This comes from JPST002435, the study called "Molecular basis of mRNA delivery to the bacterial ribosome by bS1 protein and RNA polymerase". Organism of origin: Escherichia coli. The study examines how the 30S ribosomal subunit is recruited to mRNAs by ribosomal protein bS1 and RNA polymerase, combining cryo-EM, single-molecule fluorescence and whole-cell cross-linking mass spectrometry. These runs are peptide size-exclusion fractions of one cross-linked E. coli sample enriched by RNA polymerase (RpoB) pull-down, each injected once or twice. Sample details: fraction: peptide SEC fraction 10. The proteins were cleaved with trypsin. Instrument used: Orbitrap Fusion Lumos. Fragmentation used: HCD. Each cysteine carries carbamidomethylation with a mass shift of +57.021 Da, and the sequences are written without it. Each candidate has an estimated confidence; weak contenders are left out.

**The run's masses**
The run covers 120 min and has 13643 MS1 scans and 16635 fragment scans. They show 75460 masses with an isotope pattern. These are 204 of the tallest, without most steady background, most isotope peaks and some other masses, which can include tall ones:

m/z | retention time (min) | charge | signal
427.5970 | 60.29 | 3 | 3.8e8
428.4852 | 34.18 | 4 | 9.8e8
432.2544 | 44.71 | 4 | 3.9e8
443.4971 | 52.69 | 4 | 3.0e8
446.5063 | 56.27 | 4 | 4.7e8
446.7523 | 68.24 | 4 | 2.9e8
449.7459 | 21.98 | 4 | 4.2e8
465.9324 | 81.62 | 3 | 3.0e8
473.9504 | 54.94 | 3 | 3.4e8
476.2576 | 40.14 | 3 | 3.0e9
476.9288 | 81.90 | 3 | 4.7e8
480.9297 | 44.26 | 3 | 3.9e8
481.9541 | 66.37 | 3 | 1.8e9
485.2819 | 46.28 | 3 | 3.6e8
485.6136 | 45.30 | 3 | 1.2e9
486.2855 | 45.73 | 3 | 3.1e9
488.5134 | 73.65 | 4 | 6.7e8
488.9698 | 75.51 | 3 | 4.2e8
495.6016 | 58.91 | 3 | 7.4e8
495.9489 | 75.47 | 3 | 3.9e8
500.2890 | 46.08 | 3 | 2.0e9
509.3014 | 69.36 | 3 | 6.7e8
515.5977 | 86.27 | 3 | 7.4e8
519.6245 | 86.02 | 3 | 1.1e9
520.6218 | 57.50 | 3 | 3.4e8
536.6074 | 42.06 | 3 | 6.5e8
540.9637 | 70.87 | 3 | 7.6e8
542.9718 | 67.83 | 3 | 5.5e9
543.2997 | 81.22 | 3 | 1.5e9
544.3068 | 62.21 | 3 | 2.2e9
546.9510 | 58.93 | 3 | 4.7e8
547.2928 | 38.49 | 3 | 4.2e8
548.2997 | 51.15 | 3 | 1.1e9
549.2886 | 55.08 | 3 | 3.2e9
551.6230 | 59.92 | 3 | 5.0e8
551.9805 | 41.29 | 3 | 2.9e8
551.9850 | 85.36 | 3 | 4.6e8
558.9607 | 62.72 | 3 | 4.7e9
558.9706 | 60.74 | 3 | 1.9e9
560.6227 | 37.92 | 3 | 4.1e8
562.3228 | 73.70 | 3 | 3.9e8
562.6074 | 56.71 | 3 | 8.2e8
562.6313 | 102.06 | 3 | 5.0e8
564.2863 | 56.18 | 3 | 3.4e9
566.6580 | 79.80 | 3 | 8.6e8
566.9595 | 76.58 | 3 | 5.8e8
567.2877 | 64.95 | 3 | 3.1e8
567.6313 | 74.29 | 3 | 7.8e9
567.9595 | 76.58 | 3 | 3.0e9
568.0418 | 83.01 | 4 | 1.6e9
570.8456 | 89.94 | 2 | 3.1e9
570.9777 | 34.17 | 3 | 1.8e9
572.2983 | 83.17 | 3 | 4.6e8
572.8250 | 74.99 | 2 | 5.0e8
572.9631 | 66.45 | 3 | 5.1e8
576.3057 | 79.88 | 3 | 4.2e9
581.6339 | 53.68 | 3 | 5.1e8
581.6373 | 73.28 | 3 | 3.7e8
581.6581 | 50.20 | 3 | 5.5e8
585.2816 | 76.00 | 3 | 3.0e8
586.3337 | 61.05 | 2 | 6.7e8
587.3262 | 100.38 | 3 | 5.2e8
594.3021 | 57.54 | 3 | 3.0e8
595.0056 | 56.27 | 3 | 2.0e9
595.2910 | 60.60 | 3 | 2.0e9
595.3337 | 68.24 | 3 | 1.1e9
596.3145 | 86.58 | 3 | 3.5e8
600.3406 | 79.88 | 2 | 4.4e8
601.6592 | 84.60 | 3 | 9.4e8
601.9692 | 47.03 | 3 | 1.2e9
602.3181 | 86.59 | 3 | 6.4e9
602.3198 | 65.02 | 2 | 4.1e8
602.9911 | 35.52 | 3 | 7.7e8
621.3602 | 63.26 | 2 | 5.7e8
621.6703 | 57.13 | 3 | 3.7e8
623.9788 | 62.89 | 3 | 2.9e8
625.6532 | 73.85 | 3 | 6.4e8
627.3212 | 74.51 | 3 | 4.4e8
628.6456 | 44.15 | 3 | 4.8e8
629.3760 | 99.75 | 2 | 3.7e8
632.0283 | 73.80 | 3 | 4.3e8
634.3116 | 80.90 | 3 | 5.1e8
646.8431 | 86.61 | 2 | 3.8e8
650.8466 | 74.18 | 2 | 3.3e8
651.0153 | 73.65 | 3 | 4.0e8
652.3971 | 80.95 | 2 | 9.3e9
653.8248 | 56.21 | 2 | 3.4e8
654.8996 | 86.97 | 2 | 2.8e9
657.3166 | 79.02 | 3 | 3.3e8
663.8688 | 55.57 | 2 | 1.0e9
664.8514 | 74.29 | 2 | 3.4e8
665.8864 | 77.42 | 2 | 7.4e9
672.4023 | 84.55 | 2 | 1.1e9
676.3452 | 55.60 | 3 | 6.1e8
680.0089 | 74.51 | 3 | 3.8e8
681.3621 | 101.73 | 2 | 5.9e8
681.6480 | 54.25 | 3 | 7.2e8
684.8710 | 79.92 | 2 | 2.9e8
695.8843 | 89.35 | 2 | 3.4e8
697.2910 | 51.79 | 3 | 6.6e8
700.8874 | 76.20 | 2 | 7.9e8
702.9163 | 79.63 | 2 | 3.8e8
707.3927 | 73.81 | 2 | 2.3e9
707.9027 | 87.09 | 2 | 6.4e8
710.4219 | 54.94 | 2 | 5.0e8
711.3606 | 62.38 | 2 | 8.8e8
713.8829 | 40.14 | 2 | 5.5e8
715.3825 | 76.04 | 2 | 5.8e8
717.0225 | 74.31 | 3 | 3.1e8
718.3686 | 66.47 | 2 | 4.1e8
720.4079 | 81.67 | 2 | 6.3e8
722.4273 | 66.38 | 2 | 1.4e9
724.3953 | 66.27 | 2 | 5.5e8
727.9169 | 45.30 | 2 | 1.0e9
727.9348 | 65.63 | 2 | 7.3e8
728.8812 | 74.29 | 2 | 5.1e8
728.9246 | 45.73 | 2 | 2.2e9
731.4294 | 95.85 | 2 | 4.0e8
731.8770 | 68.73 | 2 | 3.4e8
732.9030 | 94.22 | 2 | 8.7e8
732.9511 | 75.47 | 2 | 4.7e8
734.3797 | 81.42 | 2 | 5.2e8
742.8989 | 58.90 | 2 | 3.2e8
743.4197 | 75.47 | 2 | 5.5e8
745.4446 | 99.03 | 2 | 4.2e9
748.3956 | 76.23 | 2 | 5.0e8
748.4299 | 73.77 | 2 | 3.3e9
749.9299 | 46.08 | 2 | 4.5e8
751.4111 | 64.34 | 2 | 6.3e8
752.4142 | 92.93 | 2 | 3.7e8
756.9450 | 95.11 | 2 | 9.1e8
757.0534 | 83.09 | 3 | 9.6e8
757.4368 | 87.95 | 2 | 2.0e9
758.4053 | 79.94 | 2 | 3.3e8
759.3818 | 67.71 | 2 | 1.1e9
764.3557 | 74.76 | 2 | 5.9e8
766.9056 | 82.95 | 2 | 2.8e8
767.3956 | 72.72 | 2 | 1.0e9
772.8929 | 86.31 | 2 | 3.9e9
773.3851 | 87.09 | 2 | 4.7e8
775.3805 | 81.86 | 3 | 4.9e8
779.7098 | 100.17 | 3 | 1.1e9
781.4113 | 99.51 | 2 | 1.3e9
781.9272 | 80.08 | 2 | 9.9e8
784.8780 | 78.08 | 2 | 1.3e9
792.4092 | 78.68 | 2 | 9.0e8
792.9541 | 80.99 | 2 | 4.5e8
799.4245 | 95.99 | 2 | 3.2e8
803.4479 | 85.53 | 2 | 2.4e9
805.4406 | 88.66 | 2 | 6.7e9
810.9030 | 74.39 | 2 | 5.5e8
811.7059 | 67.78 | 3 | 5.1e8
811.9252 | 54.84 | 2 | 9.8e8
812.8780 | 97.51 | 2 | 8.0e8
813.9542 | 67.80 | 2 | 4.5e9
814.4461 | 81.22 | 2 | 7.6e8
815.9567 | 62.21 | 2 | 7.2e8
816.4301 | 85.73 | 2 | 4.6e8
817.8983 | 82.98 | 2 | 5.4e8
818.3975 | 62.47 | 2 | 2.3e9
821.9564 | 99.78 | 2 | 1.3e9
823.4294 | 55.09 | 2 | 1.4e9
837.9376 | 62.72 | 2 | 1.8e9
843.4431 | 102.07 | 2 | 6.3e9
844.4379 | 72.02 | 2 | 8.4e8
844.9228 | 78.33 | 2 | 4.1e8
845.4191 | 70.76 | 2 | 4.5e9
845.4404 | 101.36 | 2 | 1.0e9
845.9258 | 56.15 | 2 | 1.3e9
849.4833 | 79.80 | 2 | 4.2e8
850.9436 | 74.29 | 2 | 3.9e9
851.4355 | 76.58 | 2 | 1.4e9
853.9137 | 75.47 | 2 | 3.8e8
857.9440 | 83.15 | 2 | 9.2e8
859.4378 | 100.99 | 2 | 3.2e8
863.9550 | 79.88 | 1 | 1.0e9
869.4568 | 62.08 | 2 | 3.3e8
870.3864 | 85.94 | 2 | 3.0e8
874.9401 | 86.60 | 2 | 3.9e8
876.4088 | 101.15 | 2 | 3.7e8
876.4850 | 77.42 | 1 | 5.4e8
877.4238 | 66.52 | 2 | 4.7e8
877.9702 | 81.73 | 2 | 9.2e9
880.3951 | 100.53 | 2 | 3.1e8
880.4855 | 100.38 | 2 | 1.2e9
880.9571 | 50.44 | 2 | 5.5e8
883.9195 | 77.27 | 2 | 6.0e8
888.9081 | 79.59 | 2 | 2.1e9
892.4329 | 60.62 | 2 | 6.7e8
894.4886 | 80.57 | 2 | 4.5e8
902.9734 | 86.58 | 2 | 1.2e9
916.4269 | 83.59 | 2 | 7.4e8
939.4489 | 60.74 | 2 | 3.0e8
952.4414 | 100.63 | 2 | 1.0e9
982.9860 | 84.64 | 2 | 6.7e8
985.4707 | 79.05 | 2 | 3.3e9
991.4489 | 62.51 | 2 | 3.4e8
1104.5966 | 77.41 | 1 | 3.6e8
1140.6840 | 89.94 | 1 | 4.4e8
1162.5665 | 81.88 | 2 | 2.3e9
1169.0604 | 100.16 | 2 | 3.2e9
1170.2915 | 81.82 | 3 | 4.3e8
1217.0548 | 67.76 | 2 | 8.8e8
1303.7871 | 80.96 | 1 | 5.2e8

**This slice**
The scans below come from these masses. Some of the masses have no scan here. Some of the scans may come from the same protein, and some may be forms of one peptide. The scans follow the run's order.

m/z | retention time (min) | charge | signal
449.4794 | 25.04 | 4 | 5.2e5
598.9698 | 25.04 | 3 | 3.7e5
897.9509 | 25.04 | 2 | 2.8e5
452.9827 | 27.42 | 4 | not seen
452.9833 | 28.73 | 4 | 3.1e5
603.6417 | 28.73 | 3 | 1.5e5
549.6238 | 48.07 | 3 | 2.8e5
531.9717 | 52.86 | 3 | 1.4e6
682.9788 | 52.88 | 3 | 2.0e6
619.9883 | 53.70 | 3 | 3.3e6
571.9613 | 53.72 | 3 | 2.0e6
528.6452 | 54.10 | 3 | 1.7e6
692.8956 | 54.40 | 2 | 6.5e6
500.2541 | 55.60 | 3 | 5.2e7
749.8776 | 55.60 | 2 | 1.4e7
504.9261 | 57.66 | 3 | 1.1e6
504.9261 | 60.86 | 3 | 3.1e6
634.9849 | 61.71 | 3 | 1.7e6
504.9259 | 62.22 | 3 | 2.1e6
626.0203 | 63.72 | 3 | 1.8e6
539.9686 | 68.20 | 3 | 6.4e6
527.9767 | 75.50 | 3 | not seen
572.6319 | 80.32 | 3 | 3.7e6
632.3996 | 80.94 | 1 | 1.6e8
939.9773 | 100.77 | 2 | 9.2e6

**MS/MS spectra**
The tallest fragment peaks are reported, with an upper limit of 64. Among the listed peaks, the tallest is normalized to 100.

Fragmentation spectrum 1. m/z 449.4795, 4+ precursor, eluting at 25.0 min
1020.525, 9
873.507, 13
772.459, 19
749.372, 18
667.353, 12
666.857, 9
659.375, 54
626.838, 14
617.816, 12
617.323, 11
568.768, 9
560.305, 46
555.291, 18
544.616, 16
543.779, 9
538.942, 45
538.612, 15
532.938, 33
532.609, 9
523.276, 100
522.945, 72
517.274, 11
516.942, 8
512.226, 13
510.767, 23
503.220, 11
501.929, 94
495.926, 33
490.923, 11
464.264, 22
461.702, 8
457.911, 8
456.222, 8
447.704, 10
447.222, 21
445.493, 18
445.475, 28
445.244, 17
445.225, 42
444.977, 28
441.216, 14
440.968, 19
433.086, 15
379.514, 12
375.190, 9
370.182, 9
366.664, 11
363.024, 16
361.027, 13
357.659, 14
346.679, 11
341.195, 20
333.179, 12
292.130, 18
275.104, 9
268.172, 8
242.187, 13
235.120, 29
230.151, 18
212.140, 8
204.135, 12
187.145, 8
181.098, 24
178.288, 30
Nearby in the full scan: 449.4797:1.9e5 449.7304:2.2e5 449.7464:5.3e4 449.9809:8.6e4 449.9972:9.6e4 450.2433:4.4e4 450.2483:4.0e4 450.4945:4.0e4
Candidate peptides:
  YQGGHNAGHTLVINGEK: 99%
From: Adenylosuccinate synthetase (purA, P0A7D6)
Assigned peaks: y3+ (333.179), y4+ (447.222), y5+ (560.305), y6+ (659.375), y7+ (772.459), y8+ (873.507), y12++ (626.838), y15+++ (501.929), y16+++ (544.616), b2+ (292.130), b9++ (461.702), b10++ (512.226), b11++ (568.768), b11+++ (379.514), b2-NH3+ (275.104), b10-H2O++ (503.220), parent-H2O++++ (444.977), parent-NH3++++ (445.225), parent-NH3++++ isotope (445.475)
Likely interfering peptide: TKPHVNVGTIGHVDHGK, 4+, precursor 449.75. Ions: y2+ (204.135), b2+ (230.151), y3+ (341.195), y4+ (456.222), b4+ (464.264), y5+ (555.291), y7+ (749.372), y10+ (1020.525)

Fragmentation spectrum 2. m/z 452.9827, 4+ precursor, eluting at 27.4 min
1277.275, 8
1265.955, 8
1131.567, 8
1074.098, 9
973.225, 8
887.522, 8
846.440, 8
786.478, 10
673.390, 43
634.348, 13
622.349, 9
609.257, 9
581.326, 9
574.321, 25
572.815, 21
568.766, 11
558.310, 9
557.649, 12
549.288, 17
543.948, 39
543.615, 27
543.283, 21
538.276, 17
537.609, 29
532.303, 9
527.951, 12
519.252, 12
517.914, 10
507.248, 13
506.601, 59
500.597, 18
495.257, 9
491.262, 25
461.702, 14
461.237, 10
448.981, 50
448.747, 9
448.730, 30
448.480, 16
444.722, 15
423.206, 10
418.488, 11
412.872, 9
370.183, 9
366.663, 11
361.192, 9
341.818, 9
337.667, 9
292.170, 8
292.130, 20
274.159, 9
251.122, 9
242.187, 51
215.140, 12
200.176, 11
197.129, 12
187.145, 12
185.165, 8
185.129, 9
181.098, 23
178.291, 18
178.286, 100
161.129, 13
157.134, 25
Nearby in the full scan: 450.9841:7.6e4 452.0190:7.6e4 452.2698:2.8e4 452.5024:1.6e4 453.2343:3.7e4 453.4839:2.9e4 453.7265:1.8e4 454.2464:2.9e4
Relative to scan 1, this peptide measures about 14.01 Da heavier. Shared peaks include that scan's b2+, b9++ and b11++. Shifted by that mass: that scan's y4+ to 461.237, y5+ to 574.321, y6+ to 673.390, y7+ to 786.478, y8+ to 887.522.
Candidate peptides:
  YQGGHNAGHTLVINGE[Methyl]K: 80%
  YQGGHNAGHTLVINGEK[Methyl]: 10%
Localization is not certain.
From: Adenylosuccinate synthetase (purA, P0A7D6)
Assigned peaks under the best match: y4+ (461.237), y5+ (574.321), y6+ (673.390), y7+ (786.478), y8+ (887.522), y15+++ (506.601), y16+++ (549.288), b2+ (292.130), b9++ (461.702), b10+++ (341.818), b11++ (568.766), b15+++ (507.248), y10-H2O++ (532.303), parent-H2O++++ (448.480), parent-NH3++++ (448.730), parent-NH3++++ isotope (448.981)

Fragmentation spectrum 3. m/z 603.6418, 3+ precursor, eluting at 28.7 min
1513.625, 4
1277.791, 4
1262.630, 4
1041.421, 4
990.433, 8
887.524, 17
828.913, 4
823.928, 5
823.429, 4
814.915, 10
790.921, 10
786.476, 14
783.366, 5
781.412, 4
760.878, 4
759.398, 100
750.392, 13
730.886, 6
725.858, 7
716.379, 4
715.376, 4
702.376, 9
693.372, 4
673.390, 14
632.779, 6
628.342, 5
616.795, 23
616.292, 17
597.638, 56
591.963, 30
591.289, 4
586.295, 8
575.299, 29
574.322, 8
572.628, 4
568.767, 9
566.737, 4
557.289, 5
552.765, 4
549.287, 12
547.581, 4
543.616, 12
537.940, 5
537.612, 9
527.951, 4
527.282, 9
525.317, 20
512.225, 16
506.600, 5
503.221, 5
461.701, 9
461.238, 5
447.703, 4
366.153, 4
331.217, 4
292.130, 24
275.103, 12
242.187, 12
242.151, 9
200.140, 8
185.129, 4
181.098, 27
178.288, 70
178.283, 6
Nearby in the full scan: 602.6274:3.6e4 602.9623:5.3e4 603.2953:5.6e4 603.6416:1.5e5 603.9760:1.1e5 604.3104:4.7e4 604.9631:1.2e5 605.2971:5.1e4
Compared with scan 1, the neutral mass is about 14.01 Da heavier. The peaks in common include that scan's b2+, b9++, b10++ and b11++. Moved by the same mass: scan 1's y4+ to 461.238, y5+ to 574.322, y6+ to 673.390, y7+ to 786.476, y8+ to 887.524.
Candidate peptides:
  YQGGHNAGHTLVINGE[Methyl]K: 85%
From: Adenylosuccinate synthetase (purA, P0A7D6)
Assigned peaks: y4+ (461.238), y5+ (574.322), y6+ (673.390), y7+ (786.476), y8+ (887.524), y13++ (702.376), y14++ (730.886), y15++ (759.398), y15+++ (506.600), y16++ (823.429), y16+++ (549.287), b2+ (292.130), b9++ (461.701), b10++ (512.225), b11++ (568.767), y13-H2O++ (693.372), y15-H2O++ (750.392), y16-NH3++ (814.915), b2-NH3+ (275.103), b10-H2O++ (503.221), parent-H2O+++ (597.638), GGHN internal (366.153), y16++ isotope (823.928)

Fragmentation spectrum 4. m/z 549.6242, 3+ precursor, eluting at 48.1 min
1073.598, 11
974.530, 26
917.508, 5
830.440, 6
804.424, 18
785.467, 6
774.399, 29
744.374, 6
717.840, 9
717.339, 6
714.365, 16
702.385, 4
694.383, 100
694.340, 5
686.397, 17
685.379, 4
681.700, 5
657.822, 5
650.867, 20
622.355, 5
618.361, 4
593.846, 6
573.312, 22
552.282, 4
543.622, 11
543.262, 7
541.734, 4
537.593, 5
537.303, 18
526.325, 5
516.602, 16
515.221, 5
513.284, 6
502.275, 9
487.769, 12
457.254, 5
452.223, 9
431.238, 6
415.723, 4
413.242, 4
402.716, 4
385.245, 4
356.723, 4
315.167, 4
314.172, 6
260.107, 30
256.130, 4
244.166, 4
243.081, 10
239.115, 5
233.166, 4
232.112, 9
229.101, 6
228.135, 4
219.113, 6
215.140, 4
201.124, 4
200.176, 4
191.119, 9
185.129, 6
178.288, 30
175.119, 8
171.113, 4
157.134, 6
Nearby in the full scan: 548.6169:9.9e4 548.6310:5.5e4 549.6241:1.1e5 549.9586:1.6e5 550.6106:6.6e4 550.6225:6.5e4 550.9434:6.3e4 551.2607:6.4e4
Candidate peptides:
  VCSGGIVGLGETVKDR: 99%
From: Biotin synthase (bioB, Q8X825)
Assigned peaks: y1+ (175.119), y5+ (618.361), y7+ (804.424), y7++ (402.716), y8+ (917.508), y9+ (974.530), y9++ (487.769), y10+ (1073.598), y10++ (537.303), y11++ (593.846), y12++ (622.355), y13++ (650.867), y14++ (694.383), y15++ (774.399), y15+++ (516.602), b2+ (260.107), y14-H2O++ (685.379), a2+ (232.112), parent-H2O+++ (543.622), GI internal (171.113), TV internal (201.124), GGI internal (228.135), SGGI internal (315.167)

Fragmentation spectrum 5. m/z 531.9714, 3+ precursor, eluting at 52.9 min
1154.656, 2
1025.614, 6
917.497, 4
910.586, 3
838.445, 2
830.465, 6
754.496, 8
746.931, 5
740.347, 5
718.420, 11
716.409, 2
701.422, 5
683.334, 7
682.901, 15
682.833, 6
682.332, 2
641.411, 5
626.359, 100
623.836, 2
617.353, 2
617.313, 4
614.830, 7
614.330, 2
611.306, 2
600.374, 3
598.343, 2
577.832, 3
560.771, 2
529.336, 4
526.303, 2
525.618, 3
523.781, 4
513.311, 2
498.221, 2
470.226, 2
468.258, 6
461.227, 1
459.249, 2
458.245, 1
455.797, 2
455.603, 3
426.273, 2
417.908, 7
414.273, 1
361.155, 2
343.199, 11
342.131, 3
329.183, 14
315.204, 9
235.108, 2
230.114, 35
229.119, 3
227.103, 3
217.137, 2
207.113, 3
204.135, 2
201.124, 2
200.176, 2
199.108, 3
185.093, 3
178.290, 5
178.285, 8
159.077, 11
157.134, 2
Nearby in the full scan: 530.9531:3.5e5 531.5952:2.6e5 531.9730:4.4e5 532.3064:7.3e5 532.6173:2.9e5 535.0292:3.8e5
Candidate peptides:
  TGALPEDGVIARPLGK: 99%
From: Uncharacterized HTH-type transcriptional regulator YhjC (yhjC, P37641)
Assigned peaks: y2+ (204.135), y4+ (414.273), y6+ (641.411), y7+ (754.496), y9+ (910.586), y9++ (455.797), y10+ (1025.614), y10++ (513.311), y11+ (1154.656), y11++ (577.832), y12++ (626.359), y13++ (682.901), y13+++ (455.603), y14++ (718.420), y15++ (746.931), b2+ (159.077), b3+ (230.114), b4+ (343.199), y12-H2O++ (617.353), a4+ (315.204), PE-CO internal (199.108), PE internal (227.103), PED internal (342.131), PEDGV internal (498.221), PEDGVI internal (611.306)

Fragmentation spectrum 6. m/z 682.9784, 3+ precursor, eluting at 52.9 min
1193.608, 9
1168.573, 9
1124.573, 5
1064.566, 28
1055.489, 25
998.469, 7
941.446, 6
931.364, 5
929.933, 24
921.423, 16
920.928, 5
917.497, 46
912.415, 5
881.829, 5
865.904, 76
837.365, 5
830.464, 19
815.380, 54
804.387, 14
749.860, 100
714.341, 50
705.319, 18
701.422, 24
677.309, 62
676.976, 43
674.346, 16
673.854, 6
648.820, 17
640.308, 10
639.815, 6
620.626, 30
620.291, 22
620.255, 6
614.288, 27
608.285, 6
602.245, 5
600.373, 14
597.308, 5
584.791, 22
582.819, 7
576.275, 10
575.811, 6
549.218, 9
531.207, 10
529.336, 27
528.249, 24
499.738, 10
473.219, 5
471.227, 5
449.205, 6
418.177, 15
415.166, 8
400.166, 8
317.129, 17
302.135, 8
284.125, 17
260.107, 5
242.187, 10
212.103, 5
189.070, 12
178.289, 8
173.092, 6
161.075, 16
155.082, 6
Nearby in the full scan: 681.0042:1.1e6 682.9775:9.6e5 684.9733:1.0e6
Candidate peptides:
  GMQTMAMQLGGHVEASNER: 99%
From: GMP synthase [glutamine-hydrolyzing] (guaA, P04079)
Assigned peaks: y5+ (576.275), y6+ (705.319), y7+ (804.387), y8+ (941.446), y8++ (471.227), y9+ (998.469), y9++ (499.738), y10+ (1055.489), y10++ (528.249), y11+ (1168.573), y11++ (584.791), y12++ (648.820), y13++ (714.341), y14++ (749.860), y15++ (815.380), y16++ (865.904), y17++ (929.933), y17+++ (620.291), b2+ (189.070), b3+ (317.129), b4+ (418.177), b5+ (549.218), b6+ (620.255), y12-H2O++ (639.815), y12-NH3++ (640.308), y17-H2O++ (920.928), y17-NH3++ (921.423), b4-H2O+ (400.166), b5-H2O+ (531.207), b6-H2O+ (602.245), a2+ (161.075), parent-H2O+++ (676.976), parent-NH3+++ (677.309), MQ internal (260.107), y17+++ isotope (620.626)

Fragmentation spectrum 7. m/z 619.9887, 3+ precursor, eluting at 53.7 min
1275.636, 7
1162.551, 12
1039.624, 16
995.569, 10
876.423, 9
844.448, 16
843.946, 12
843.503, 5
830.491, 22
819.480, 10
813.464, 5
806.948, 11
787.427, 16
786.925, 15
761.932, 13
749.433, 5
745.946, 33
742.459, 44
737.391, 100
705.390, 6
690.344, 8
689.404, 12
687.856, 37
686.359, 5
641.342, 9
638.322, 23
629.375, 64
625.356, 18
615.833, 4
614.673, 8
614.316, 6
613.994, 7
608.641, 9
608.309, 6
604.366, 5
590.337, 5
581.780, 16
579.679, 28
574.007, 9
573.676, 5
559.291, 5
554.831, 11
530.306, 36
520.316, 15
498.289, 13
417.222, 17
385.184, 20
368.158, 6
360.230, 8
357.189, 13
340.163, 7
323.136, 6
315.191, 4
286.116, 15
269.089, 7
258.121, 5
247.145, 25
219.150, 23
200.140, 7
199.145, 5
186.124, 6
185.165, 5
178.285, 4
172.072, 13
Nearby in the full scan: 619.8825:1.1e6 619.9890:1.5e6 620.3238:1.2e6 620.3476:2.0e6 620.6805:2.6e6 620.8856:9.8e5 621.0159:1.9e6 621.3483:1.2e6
Candidate peptides:
  GNNVVVLGTQWGDEGKGK: 90%
From: Adenylosuccinate synthetase (purA, P0A7D6)
Assigned peaks: y7+ (690.344), y8+ (876.423), y11+ (1162.551), y11++ (581.780), y12+ (1275.636), y12++ (638.322), y13++ (687.856), y14++ (737.391), y15++ (786.925), y16++ (843.946), b2+ (172.072), b3+ (286.116), b4+ (385.184), y2-H2O+ (186.124), b3-NH3+ (269.089), b4-NH3+ (368.158), a3+ (258.121), a4+ (357.189), parent-NH3+++ (614.316), y15++ isotope (787.427), y16++ isotope (844.448)

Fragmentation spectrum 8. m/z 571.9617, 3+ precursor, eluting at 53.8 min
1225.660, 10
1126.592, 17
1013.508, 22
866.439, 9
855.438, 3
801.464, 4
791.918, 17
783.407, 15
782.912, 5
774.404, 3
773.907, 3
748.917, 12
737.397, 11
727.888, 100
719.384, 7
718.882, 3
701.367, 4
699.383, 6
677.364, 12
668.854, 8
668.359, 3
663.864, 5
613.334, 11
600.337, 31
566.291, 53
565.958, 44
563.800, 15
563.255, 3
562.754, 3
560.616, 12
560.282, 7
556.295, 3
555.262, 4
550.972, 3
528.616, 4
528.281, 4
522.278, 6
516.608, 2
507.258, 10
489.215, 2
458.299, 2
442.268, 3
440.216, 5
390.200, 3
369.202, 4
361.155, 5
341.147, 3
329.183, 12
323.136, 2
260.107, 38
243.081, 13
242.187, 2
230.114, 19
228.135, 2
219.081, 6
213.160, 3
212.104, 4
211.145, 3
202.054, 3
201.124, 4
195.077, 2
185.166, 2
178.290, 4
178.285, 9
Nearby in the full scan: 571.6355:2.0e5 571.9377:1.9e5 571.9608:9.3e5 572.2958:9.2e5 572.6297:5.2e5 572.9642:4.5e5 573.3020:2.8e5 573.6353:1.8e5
Candidate peptides:
  MQTQVLFEHPLNEK: 99%
From: Cell division protein ZapD (zapD, Q8X988)
Assigned peaks: y3+ (390.200), y5+ (600.337), y6+ (737.397), y6++ (369.202), y7+ (866.439), y8+ (1013.508), y8++ (507.258), y9+ (1126.592), y9++ (563.800), y10+ (1225.660), y10++ (613.334), y11++ (677.364), y12++ (727.888), y13++ (791.918), y13+++ (528.281), b2+ (260.107), b3+ (361.155), b4+ (489.215), b6+ (701.367), y6-H2O+ (719.384), y11-H2O++ (668.359), y11-NH3++ (668.854), y12-H2O++ (718.882), y13-H2O++ (782.912), y13-NH3++ (783.407), b2-NH3+ (243.081), parent-H2O+++ (565.958), parent-NH3+++ (566.291), VL-CO internal (185.166), PL internal (211.145), QT-H2O internal (212.104), VL internal (213.160), QV internal (228.135), QT internal (230.114), TQV internal (329.183), TQVL internal (442.268), y13+++ isotope (528.616)

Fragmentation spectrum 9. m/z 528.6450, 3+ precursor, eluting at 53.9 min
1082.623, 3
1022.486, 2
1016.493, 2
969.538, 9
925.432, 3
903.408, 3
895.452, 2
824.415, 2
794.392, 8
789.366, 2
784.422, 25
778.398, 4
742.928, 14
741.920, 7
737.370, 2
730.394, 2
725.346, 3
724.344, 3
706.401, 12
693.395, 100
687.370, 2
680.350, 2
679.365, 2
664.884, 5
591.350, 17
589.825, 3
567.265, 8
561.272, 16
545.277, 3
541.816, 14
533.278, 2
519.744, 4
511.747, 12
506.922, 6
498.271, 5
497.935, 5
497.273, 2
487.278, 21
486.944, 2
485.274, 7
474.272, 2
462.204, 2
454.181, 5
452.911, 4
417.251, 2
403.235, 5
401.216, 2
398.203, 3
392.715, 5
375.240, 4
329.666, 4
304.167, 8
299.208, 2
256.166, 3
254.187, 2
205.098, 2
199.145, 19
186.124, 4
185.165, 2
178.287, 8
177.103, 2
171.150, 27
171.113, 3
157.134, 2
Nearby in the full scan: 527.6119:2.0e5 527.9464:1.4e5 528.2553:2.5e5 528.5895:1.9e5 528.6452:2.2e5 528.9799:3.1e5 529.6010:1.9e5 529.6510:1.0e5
Candidate peptides:
  VVGFVLGKPPVSEQK: 99%
From: Peptidyl-tRNA hydrolase (pth, P0A7D3)
Assigned peaks: y6+ (687.370), y7+ (784.422), y7++ (392.715), y9+ (969.538), y9++ (485.274), y10+ (1082.623), y10++ (541.816), y11++ (591.350), y12++ (664.884), y13++ (693.395), y14++ (742.928), b2+ (199.145), b3+ (256.166), b4+ (403.235), a2+ (171.150), a4+ (375.240), LG internal (171.113), GF-CO internal (177.103), GK internal (186.124), GF internal (205.098), LGK internal (299.208), VGF internal (304.167), GFVL internal (417.251)

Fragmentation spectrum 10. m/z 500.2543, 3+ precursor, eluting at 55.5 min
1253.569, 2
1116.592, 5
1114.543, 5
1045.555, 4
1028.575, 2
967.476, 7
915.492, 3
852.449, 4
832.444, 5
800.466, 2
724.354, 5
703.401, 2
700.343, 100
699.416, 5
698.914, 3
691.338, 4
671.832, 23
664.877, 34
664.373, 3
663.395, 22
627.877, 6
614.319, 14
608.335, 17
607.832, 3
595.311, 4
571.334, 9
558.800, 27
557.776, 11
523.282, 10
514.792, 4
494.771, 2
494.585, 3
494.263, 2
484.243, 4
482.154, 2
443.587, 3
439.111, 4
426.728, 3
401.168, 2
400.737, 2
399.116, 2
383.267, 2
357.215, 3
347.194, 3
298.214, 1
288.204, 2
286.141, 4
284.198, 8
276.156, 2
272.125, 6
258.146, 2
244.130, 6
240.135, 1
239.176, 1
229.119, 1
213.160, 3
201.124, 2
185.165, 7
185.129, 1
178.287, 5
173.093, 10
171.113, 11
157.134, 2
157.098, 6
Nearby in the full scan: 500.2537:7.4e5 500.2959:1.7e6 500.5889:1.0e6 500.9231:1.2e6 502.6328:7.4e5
Candidate peptides:
  VGDLFDKETFAEK: 99%
From: Adenylosuccinate synthetase (purA, P0A7D6)
Assigned peaks: y2+ (276.156), y3+ (347.194), y4+ (494.263), y5+ (595.311), y6+ (724.354), y7+ (852.449), y7++ (426.728), y8+ (967.476), y8++ (484.243), y9+ (1114.543), y9++ (557.776), y10++ (614.319), y11++ (671.832), y12++ (700.343), b2+ (157.098), b3+ (272.125), y2-H2O+ (258.146), y12-H2O++ (691.338), a3+ (244.130), DL-CO internal (201.124), DL internal (229.119), GDL internal (286.141)
Likely interfering peptide: TAAILLDTKGPEIR, 3+, precursor 499.96. Ions: b2+ (173.093), y2+ (288.204), b4+ (357.215), y6+ (699.416), y7+ (800.466), y8+ (915.492), y9+ (1028.575)

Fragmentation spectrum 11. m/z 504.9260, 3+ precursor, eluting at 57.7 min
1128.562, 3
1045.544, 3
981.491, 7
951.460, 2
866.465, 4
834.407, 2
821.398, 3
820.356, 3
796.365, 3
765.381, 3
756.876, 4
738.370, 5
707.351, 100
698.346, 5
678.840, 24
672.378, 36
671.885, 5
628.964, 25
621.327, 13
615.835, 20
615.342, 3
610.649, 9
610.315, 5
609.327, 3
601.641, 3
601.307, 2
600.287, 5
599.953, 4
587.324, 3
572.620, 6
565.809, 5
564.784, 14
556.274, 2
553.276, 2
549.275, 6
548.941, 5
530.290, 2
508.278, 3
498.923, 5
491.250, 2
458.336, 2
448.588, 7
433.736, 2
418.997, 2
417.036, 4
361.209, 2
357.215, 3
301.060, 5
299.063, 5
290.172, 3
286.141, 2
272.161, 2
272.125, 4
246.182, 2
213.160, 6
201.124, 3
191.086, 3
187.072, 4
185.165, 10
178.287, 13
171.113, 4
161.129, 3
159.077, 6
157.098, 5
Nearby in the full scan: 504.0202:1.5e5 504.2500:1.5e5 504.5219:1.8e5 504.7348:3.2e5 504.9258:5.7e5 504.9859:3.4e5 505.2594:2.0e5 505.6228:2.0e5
Against scan 10, the neutral mass is about 14.02 Da heavier. The peaks in common include scan 10's b2+ and b3+. Moved by the same mass: scan 10's y2+ to 290.172, y3+ to 361.209, y4+ to 508.278, y5+ to 609.327, y6+ to 738.370.
Candidate peptides:
  VGDLFDKETFAE[Methyl]K: 85%
From: Adenylosuccinate synthetase (purA, P0A7D6)
Assigned peaks: y2+ (290.172), y3+ (361.209), y4+ (508.278), y5+ (609.327), y6+ (738.370), y7+ (866.465), y7++ (433.736), y8+ (981.491), y8++ (491.250), y9+ (1128.562), y9++ (564.784), y10++ (621.327), y11++ (678.840), y12++ (707.351), b2+ (157.098), b3+ (272.125), y2-H2O+ (272.161), y9-NH3++ (556.274), y12-H2O++ (698.346), parent-H2O+++ (498.923), GDL internal (286.141)

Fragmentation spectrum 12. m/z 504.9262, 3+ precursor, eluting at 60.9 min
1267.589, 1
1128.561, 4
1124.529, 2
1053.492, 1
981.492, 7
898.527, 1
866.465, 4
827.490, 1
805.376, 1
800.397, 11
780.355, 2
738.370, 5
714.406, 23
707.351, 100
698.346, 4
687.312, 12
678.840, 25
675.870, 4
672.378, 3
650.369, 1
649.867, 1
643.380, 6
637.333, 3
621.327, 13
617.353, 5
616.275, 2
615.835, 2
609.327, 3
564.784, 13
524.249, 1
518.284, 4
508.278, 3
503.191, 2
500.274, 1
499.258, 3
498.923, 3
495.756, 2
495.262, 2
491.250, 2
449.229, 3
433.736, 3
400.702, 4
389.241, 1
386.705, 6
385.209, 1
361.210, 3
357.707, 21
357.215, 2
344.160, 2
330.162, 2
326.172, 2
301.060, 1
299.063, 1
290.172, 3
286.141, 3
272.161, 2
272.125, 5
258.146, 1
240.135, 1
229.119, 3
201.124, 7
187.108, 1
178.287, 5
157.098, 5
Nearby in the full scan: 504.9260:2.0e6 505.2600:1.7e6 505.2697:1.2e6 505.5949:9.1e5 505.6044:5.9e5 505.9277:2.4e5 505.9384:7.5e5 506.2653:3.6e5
Same precursor as scan 11, but 3 min later. Recurring here: that scan's y7++, y8+, y8++, y9+, y9++, y10++, y11++ and y12++.
Candidate peptides:
  VGDLFDKETFAE[Methyl]K: 90%
From: Adenylosuccinate synthetase (purA, P0A7D6)
Assigned peaks: y2+ (290.172), y3+ (361.210), y4+ (508.278), y5+ (609.327), y6+ (738.370), y7+ (866.465), y7++ (433.736), y8+ (981.492), y8++ (491.250), y9+ (1128.561), y9++ (564.784), y10++ (621.327), y11++ (678.840), y12++ (707.351), b2+ (157.098), b3+ (272.125), b4+ (385.209), y2-H2O+ (272.161), y12-H2O++ (698.346), a4+ (357.215), parent-H2O+++ (498.923), DL-CO internal (201.124), DL internal (229.119), KE-H2O internal (240.135), KE internal (258.146), GDL internal (286.141), parent-H2O+++ isotope (499.258)

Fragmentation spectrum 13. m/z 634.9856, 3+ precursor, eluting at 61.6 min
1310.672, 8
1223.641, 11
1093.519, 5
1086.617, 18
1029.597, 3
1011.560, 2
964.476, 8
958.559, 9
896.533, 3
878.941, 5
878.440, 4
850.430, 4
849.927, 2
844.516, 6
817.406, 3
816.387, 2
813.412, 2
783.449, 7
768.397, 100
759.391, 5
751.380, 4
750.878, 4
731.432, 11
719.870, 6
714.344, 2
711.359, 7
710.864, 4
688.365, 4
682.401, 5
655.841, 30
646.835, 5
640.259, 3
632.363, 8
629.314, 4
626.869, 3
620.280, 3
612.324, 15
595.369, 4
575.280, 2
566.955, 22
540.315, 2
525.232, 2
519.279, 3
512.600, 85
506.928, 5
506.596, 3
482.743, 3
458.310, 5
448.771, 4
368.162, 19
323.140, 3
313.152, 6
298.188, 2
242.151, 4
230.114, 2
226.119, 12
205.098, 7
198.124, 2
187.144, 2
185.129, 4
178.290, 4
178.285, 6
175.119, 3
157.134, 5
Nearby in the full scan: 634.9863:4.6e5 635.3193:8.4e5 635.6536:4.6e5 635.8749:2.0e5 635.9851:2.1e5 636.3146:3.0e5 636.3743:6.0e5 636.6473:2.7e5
Candidate peptides:
  FGYPQSPDDLTSHAIVR: 99%
From: Uncharacterized HTH-type transcriptional regulator YhjC (yhjC, P37641)
Assigned peaks: y1+ (175.119), y4+ (458.310), y5+ (595.369), y5++ (298.188), y6+ (682.401), y7+ (783.449), y8+ (896.533), y8++ (448.771), y9+ (1011.560), y11+ (1223.641), y11++ (612.324), y12+ (1310.672), y12++ (655.841), y13++ (719.870), y14++ (768.397), y14+++ (512.600), y15++ (849.927), y15+++ (566.955), y16++ (878.440), b2+ (205.098), b3+ (368.162), y12-H2O++ (646.835), y13-H2O++ (710.864), y13-NH3++ (711.359), y14-H2O++ (759.391), parent-NH3+++ (629.314), AI-CO internal (157.134), AI internal (185.129), PQ-CO internal (198.124), PQ internal (226.119), PQS internal (313.152), PQSPD internal (525.232), PQSPDD internal (640.259), y15++ isotope (850.430), y16++ isotope (878.941)
Likely interfering peptide: TLAEGQNVEFEIQDGQK, 3+, precursor 635.98. Ions: y5+ (575.280), y6+ (688.365), b7+ (714.344), b8+ (813.412), y7+ (817.406), y8+ (964.476), y9+ (1093.519)

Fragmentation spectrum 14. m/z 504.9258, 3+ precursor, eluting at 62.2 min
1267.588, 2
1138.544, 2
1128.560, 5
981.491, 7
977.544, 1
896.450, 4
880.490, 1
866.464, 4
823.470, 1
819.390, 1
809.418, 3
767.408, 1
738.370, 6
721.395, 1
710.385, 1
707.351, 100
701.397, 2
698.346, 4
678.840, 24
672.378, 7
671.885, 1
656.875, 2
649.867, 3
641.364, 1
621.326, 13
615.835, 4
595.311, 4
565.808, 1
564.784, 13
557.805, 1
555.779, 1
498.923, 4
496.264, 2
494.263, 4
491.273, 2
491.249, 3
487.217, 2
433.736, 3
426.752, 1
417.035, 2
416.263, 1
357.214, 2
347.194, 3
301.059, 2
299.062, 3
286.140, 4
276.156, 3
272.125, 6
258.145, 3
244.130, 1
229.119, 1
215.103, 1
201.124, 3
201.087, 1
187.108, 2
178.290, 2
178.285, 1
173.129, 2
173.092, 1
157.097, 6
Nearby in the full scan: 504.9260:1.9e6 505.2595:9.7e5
The same precursor as scan 11, but 5 min later. A modification may sit on another residue here, which would move the fragments between the two sites. The peaks in common include that scan's y7++, y8+, y8++, y9+, y9++, y10++, y11++ and y12++.
Candidate peptides:
  VGDLFDKE[Methyl]TFAEK: 90%
From: Adenylosuccinate synthetase (purA, P0A7D6)
Assigned peaks: y2+ (276.156), y3+ (347.194), y4+ (494.263), y5+ (595.311), y6+ (738.370), y7+ (866.464), y7++ (433.736), y8+ (981.491), y8++ (491.249), y9+ (1128.560), y9++ (564.784), y10++ (621.326), y11++ (678.840), y12++ (707.351), b2+ (157.097), b3+ (272.125), y2-H2O+ (258.145), y9-H2O++ (555.779), y12-H2O++ (698.346), a3+ (244.130), parent-H2O+++ (498.923), AE-CO internal (173.092), AE internal (201.087), DL-CO internal (201.124), DL internal (229.119), GDL internal (286.140)

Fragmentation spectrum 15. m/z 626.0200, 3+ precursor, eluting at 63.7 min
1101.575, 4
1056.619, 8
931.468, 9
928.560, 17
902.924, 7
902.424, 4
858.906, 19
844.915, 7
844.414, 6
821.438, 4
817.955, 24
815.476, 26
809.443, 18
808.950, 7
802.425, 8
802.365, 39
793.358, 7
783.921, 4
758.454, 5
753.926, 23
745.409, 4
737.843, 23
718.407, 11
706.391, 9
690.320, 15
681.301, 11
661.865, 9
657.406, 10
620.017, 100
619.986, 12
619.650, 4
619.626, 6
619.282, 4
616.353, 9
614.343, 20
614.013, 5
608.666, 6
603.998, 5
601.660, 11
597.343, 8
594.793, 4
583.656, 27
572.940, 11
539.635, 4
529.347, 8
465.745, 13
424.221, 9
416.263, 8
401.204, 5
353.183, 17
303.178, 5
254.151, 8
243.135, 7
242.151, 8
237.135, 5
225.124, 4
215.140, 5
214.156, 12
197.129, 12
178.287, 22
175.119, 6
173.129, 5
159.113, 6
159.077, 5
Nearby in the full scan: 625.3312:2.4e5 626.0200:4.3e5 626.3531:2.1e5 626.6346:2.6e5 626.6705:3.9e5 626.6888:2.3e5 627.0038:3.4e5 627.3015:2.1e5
Candidate peptides:
  QIQALEHQLGTQLLQR: 99%
From: Uncharacterized HTH-type transcriptional regulator YhjC (yhjC, P37641)
Assigned peaks: y1+ (175.119), y2+ (303.178), y3+ (416.263), y4+ (529.347), y5+ (657.406), y6+ (758.454), y7+ (815.476), y8+ (928.560), y9+ (1056.619), y10++ (597.343), y11++ (661.865), y12++ (718.407), y13++ (753.926), y14++ (817.955), b2+ (242.151), y13-NH3++ (745.409), y14-H2O++ (808.950), y14-NH3++ (809.443), b2-NH3+ (225.124), b3-NH3+ (353.183), b4-NH3+ (424.221), b7-H2O+ (802.425), b8-NH3+ (931.468), b8-H2O++ (465.745), b10-NH3+ (1101.575), a2+ (214.156), parent-H2O+++ (620.017), GT internal (159.077), LE-CO internal (215.140), LE internal (243.135)

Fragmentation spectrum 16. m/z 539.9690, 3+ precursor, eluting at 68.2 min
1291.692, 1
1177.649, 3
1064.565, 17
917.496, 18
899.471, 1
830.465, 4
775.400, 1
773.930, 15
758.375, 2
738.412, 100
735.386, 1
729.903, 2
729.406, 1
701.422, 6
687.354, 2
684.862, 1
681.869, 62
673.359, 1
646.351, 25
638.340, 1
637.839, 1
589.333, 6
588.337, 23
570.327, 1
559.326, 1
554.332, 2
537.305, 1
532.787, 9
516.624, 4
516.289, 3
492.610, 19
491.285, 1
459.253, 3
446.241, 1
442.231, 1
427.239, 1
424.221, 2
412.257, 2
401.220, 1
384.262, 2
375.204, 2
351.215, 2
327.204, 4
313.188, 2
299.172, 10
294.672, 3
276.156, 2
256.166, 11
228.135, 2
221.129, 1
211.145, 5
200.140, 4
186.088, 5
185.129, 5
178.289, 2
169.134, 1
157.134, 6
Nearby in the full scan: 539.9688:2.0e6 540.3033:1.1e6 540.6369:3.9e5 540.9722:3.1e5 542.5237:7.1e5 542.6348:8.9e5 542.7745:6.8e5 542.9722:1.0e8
Candidate peptides:
  AALANLFSELPSKEK: 65%
  AALANIFSELPSKEK: 35%
I/L variants: identical fragment masses.
From: tRNA-modifying protein YgfZ (ygfZ, P0ADE8)
Assigned peaks under the best match: y2+ (276.156), y4+ (491.285), y5+ (588.337), y5++ (294.672), y6+ (701.422), y6++ (351.215), y7+ (830.465), y8+ (917.496), y8++ (459.253), y9+ (1064.565), y9++ (532.787), y10+ (1177.649), y10++ (589.333), y11+ (1291.692), y11++ (646.351), y12++ (681.869), y13++ (738.412), y13+++ (492.610), y14++ (773.930), y14+++ (516.289), b3+ (256.166), b4+ (327.204), b6+ (554.332), y5-H2O+ (570.327), y11-NH3++ (637.839), y12-NH3++ (673.359), y13-H2O++ (729.406), y13-NH3++ (729.903), b5-NH3+ (424.221), b6-NH3+ (537.305), b9-H2O+ (899.471), AL-CO internal (157.134), AL internal (185.129), AN internal (186.088), NL-CO internal (200.140), LP internal (211.145), NL internal (228.135), LAN internal (299.172), PSK internal (313.188), NLF internal (375.204), LANL internal (412.257), PSKE internal (442.231), ANLF internal (446.241), y14+++ isotope (516.624), y11-NH3++ isotope (638.340)

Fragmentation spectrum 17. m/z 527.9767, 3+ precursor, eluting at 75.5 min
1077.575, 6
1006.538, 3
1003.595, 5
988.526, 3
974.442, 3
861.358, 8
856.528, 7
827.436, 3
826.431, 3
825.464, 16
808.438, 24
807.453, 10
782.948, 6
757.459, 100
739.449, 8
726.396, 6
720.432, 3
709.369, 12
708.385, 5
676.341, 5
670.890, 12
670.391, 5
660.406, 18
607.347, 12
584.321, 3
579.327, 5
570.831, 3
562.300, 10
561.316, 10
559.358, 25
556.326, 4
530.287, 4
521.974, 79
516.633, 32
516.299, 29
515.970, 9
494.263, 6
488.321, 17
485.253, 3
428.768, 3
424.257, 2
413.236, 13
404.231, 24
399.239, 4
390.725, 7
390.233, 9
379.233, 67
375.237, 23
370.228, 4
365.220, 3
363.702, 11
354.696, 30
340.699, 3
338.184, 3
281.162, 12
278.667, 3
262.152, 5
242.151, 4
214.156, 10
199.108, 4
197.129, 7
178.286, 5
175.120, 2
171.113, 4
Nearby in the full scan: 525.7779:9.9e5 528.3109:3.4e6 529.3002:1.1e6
Candidate peptides:
  QISLHFVPTAILSR: 99%
From: Molybdopterin adenylyltransferase (mog, P0AF04)
Assigned peaks: y1+ (175.120), y2+ (262.152), y3+ (375.237), y4+ (488.321), y5+ (559.358), y6+ (660.406), y7+ (757.459), y7++ (379.233), y8+ (856.528), y8++ (428.768), y9+ (1003.595), y10++ (570.831), y12++ (670.890), b2+ (242.151), b5+ (579.327), b6+ (726.396), b6++ (363.702), b7+ (825.464), b7++ (413.236), y7-H2O+ (739.449), y7-H2O++ (370.228), b4-H2O+ (424.257), b5-H2O+ (561.316), b5-NH3+ (562.300), b5-H2O++ (281.162), b6-H2O+ (708.385), b6-NH3+ (709.369), b6-H2O++ (354.696), b7-H2O+ (807.453), b7-NH3+ (808.438), b7-H2O++ (404.231), b9-NH3+ (1006.538), b10-NH3+ (1077.575), a2+ (214.156), parent-H2O+++ (521.974), PT-CO internal (171.113), VP internal (197.129), PT internal (199.108), SLH internal (338.184), SLHF internal (485.253)

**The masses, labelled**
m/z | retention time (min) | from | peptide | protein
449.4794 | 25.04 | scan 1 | YQGGHNAGHTLVINGEK | purA
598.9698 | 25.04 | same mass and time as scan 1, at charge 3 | YQGGHNAGHTLVINGEK | purA
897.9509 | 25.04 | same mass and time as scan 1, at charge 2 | YQGGHNAGHTLVINGEK | purA
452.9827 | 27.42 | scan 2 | YQGGHNAGHTLVINGE[Methyl]K (site uncertain) | purA
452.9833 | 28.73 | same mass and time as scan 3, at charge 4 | YQGGHNAGHTLVINGE[Methyl]K | purA
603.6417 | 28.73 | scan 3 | YQGGHNAGHTLVINGE[Methyl]K | purA
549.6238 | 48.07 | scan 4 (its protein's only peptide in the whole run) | VCSGGIVGLGETVKDR | bioB (rests on one peptide)
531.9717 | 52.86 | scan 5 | TGALPEDGVIARPLGK | yhjC
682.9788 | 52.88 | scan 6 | GMQTMAMQLGGHVEASNER | guaA
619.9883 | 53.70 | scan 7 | GNNVVVLGTQWGDEGKGK | purA
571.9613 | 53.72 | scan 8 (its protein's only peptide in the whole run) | MQTQVLFEHPLNEK | zapD (rests on one peptide)
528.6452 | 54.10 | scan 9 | VVGFVLGKPPVSEQK | pth
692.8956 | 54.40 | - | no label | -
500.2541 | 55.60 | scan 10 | VGDLFDKETFAEK | purA
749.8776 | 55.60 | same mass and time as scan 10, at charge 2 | VGDLFDKETFAEK | purA
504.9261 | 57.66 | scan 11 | VGDLFDKETFAE[Methyl]K | purA
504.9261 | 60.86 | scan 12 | VGDLFDKETFAE[Methyl]K | purA
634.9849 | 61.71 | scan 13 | FGYPQSPDDLTSHAIVR | yhjC
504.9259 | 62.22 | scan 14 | VGDLFDKE[Methyl]TFAEK | purA
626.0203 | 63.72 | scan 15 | QIQALEHQLGTQLLQR | yhjC
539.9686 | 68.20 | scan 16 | AALANLFSELPSKEK (I or L uncertain) | ygfZ
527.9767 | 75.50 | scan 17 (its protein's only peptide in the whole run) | QISLHFVPTAILSR | mog (rests on one peptide)
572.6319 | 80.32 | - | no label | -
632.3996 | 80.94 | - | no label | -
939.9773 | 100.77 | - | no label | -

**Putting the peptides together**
- Scans 1, 2, 3, 7, 10, 11, 12 and 14: 3 peptides of Adenylosuccinate synthetase (purA, P0A7D6). These scans cover residues 2-19, 34-50 and 149-161 of its 432 residues.
- Scans 5, 13 and 15: 3 peptides of Uncharacterized HTH-type transcriptional regulator YhjC (yhjC, P37641). These scans cover residues 36-51, 145-160 and 175-191 of its 299 residues.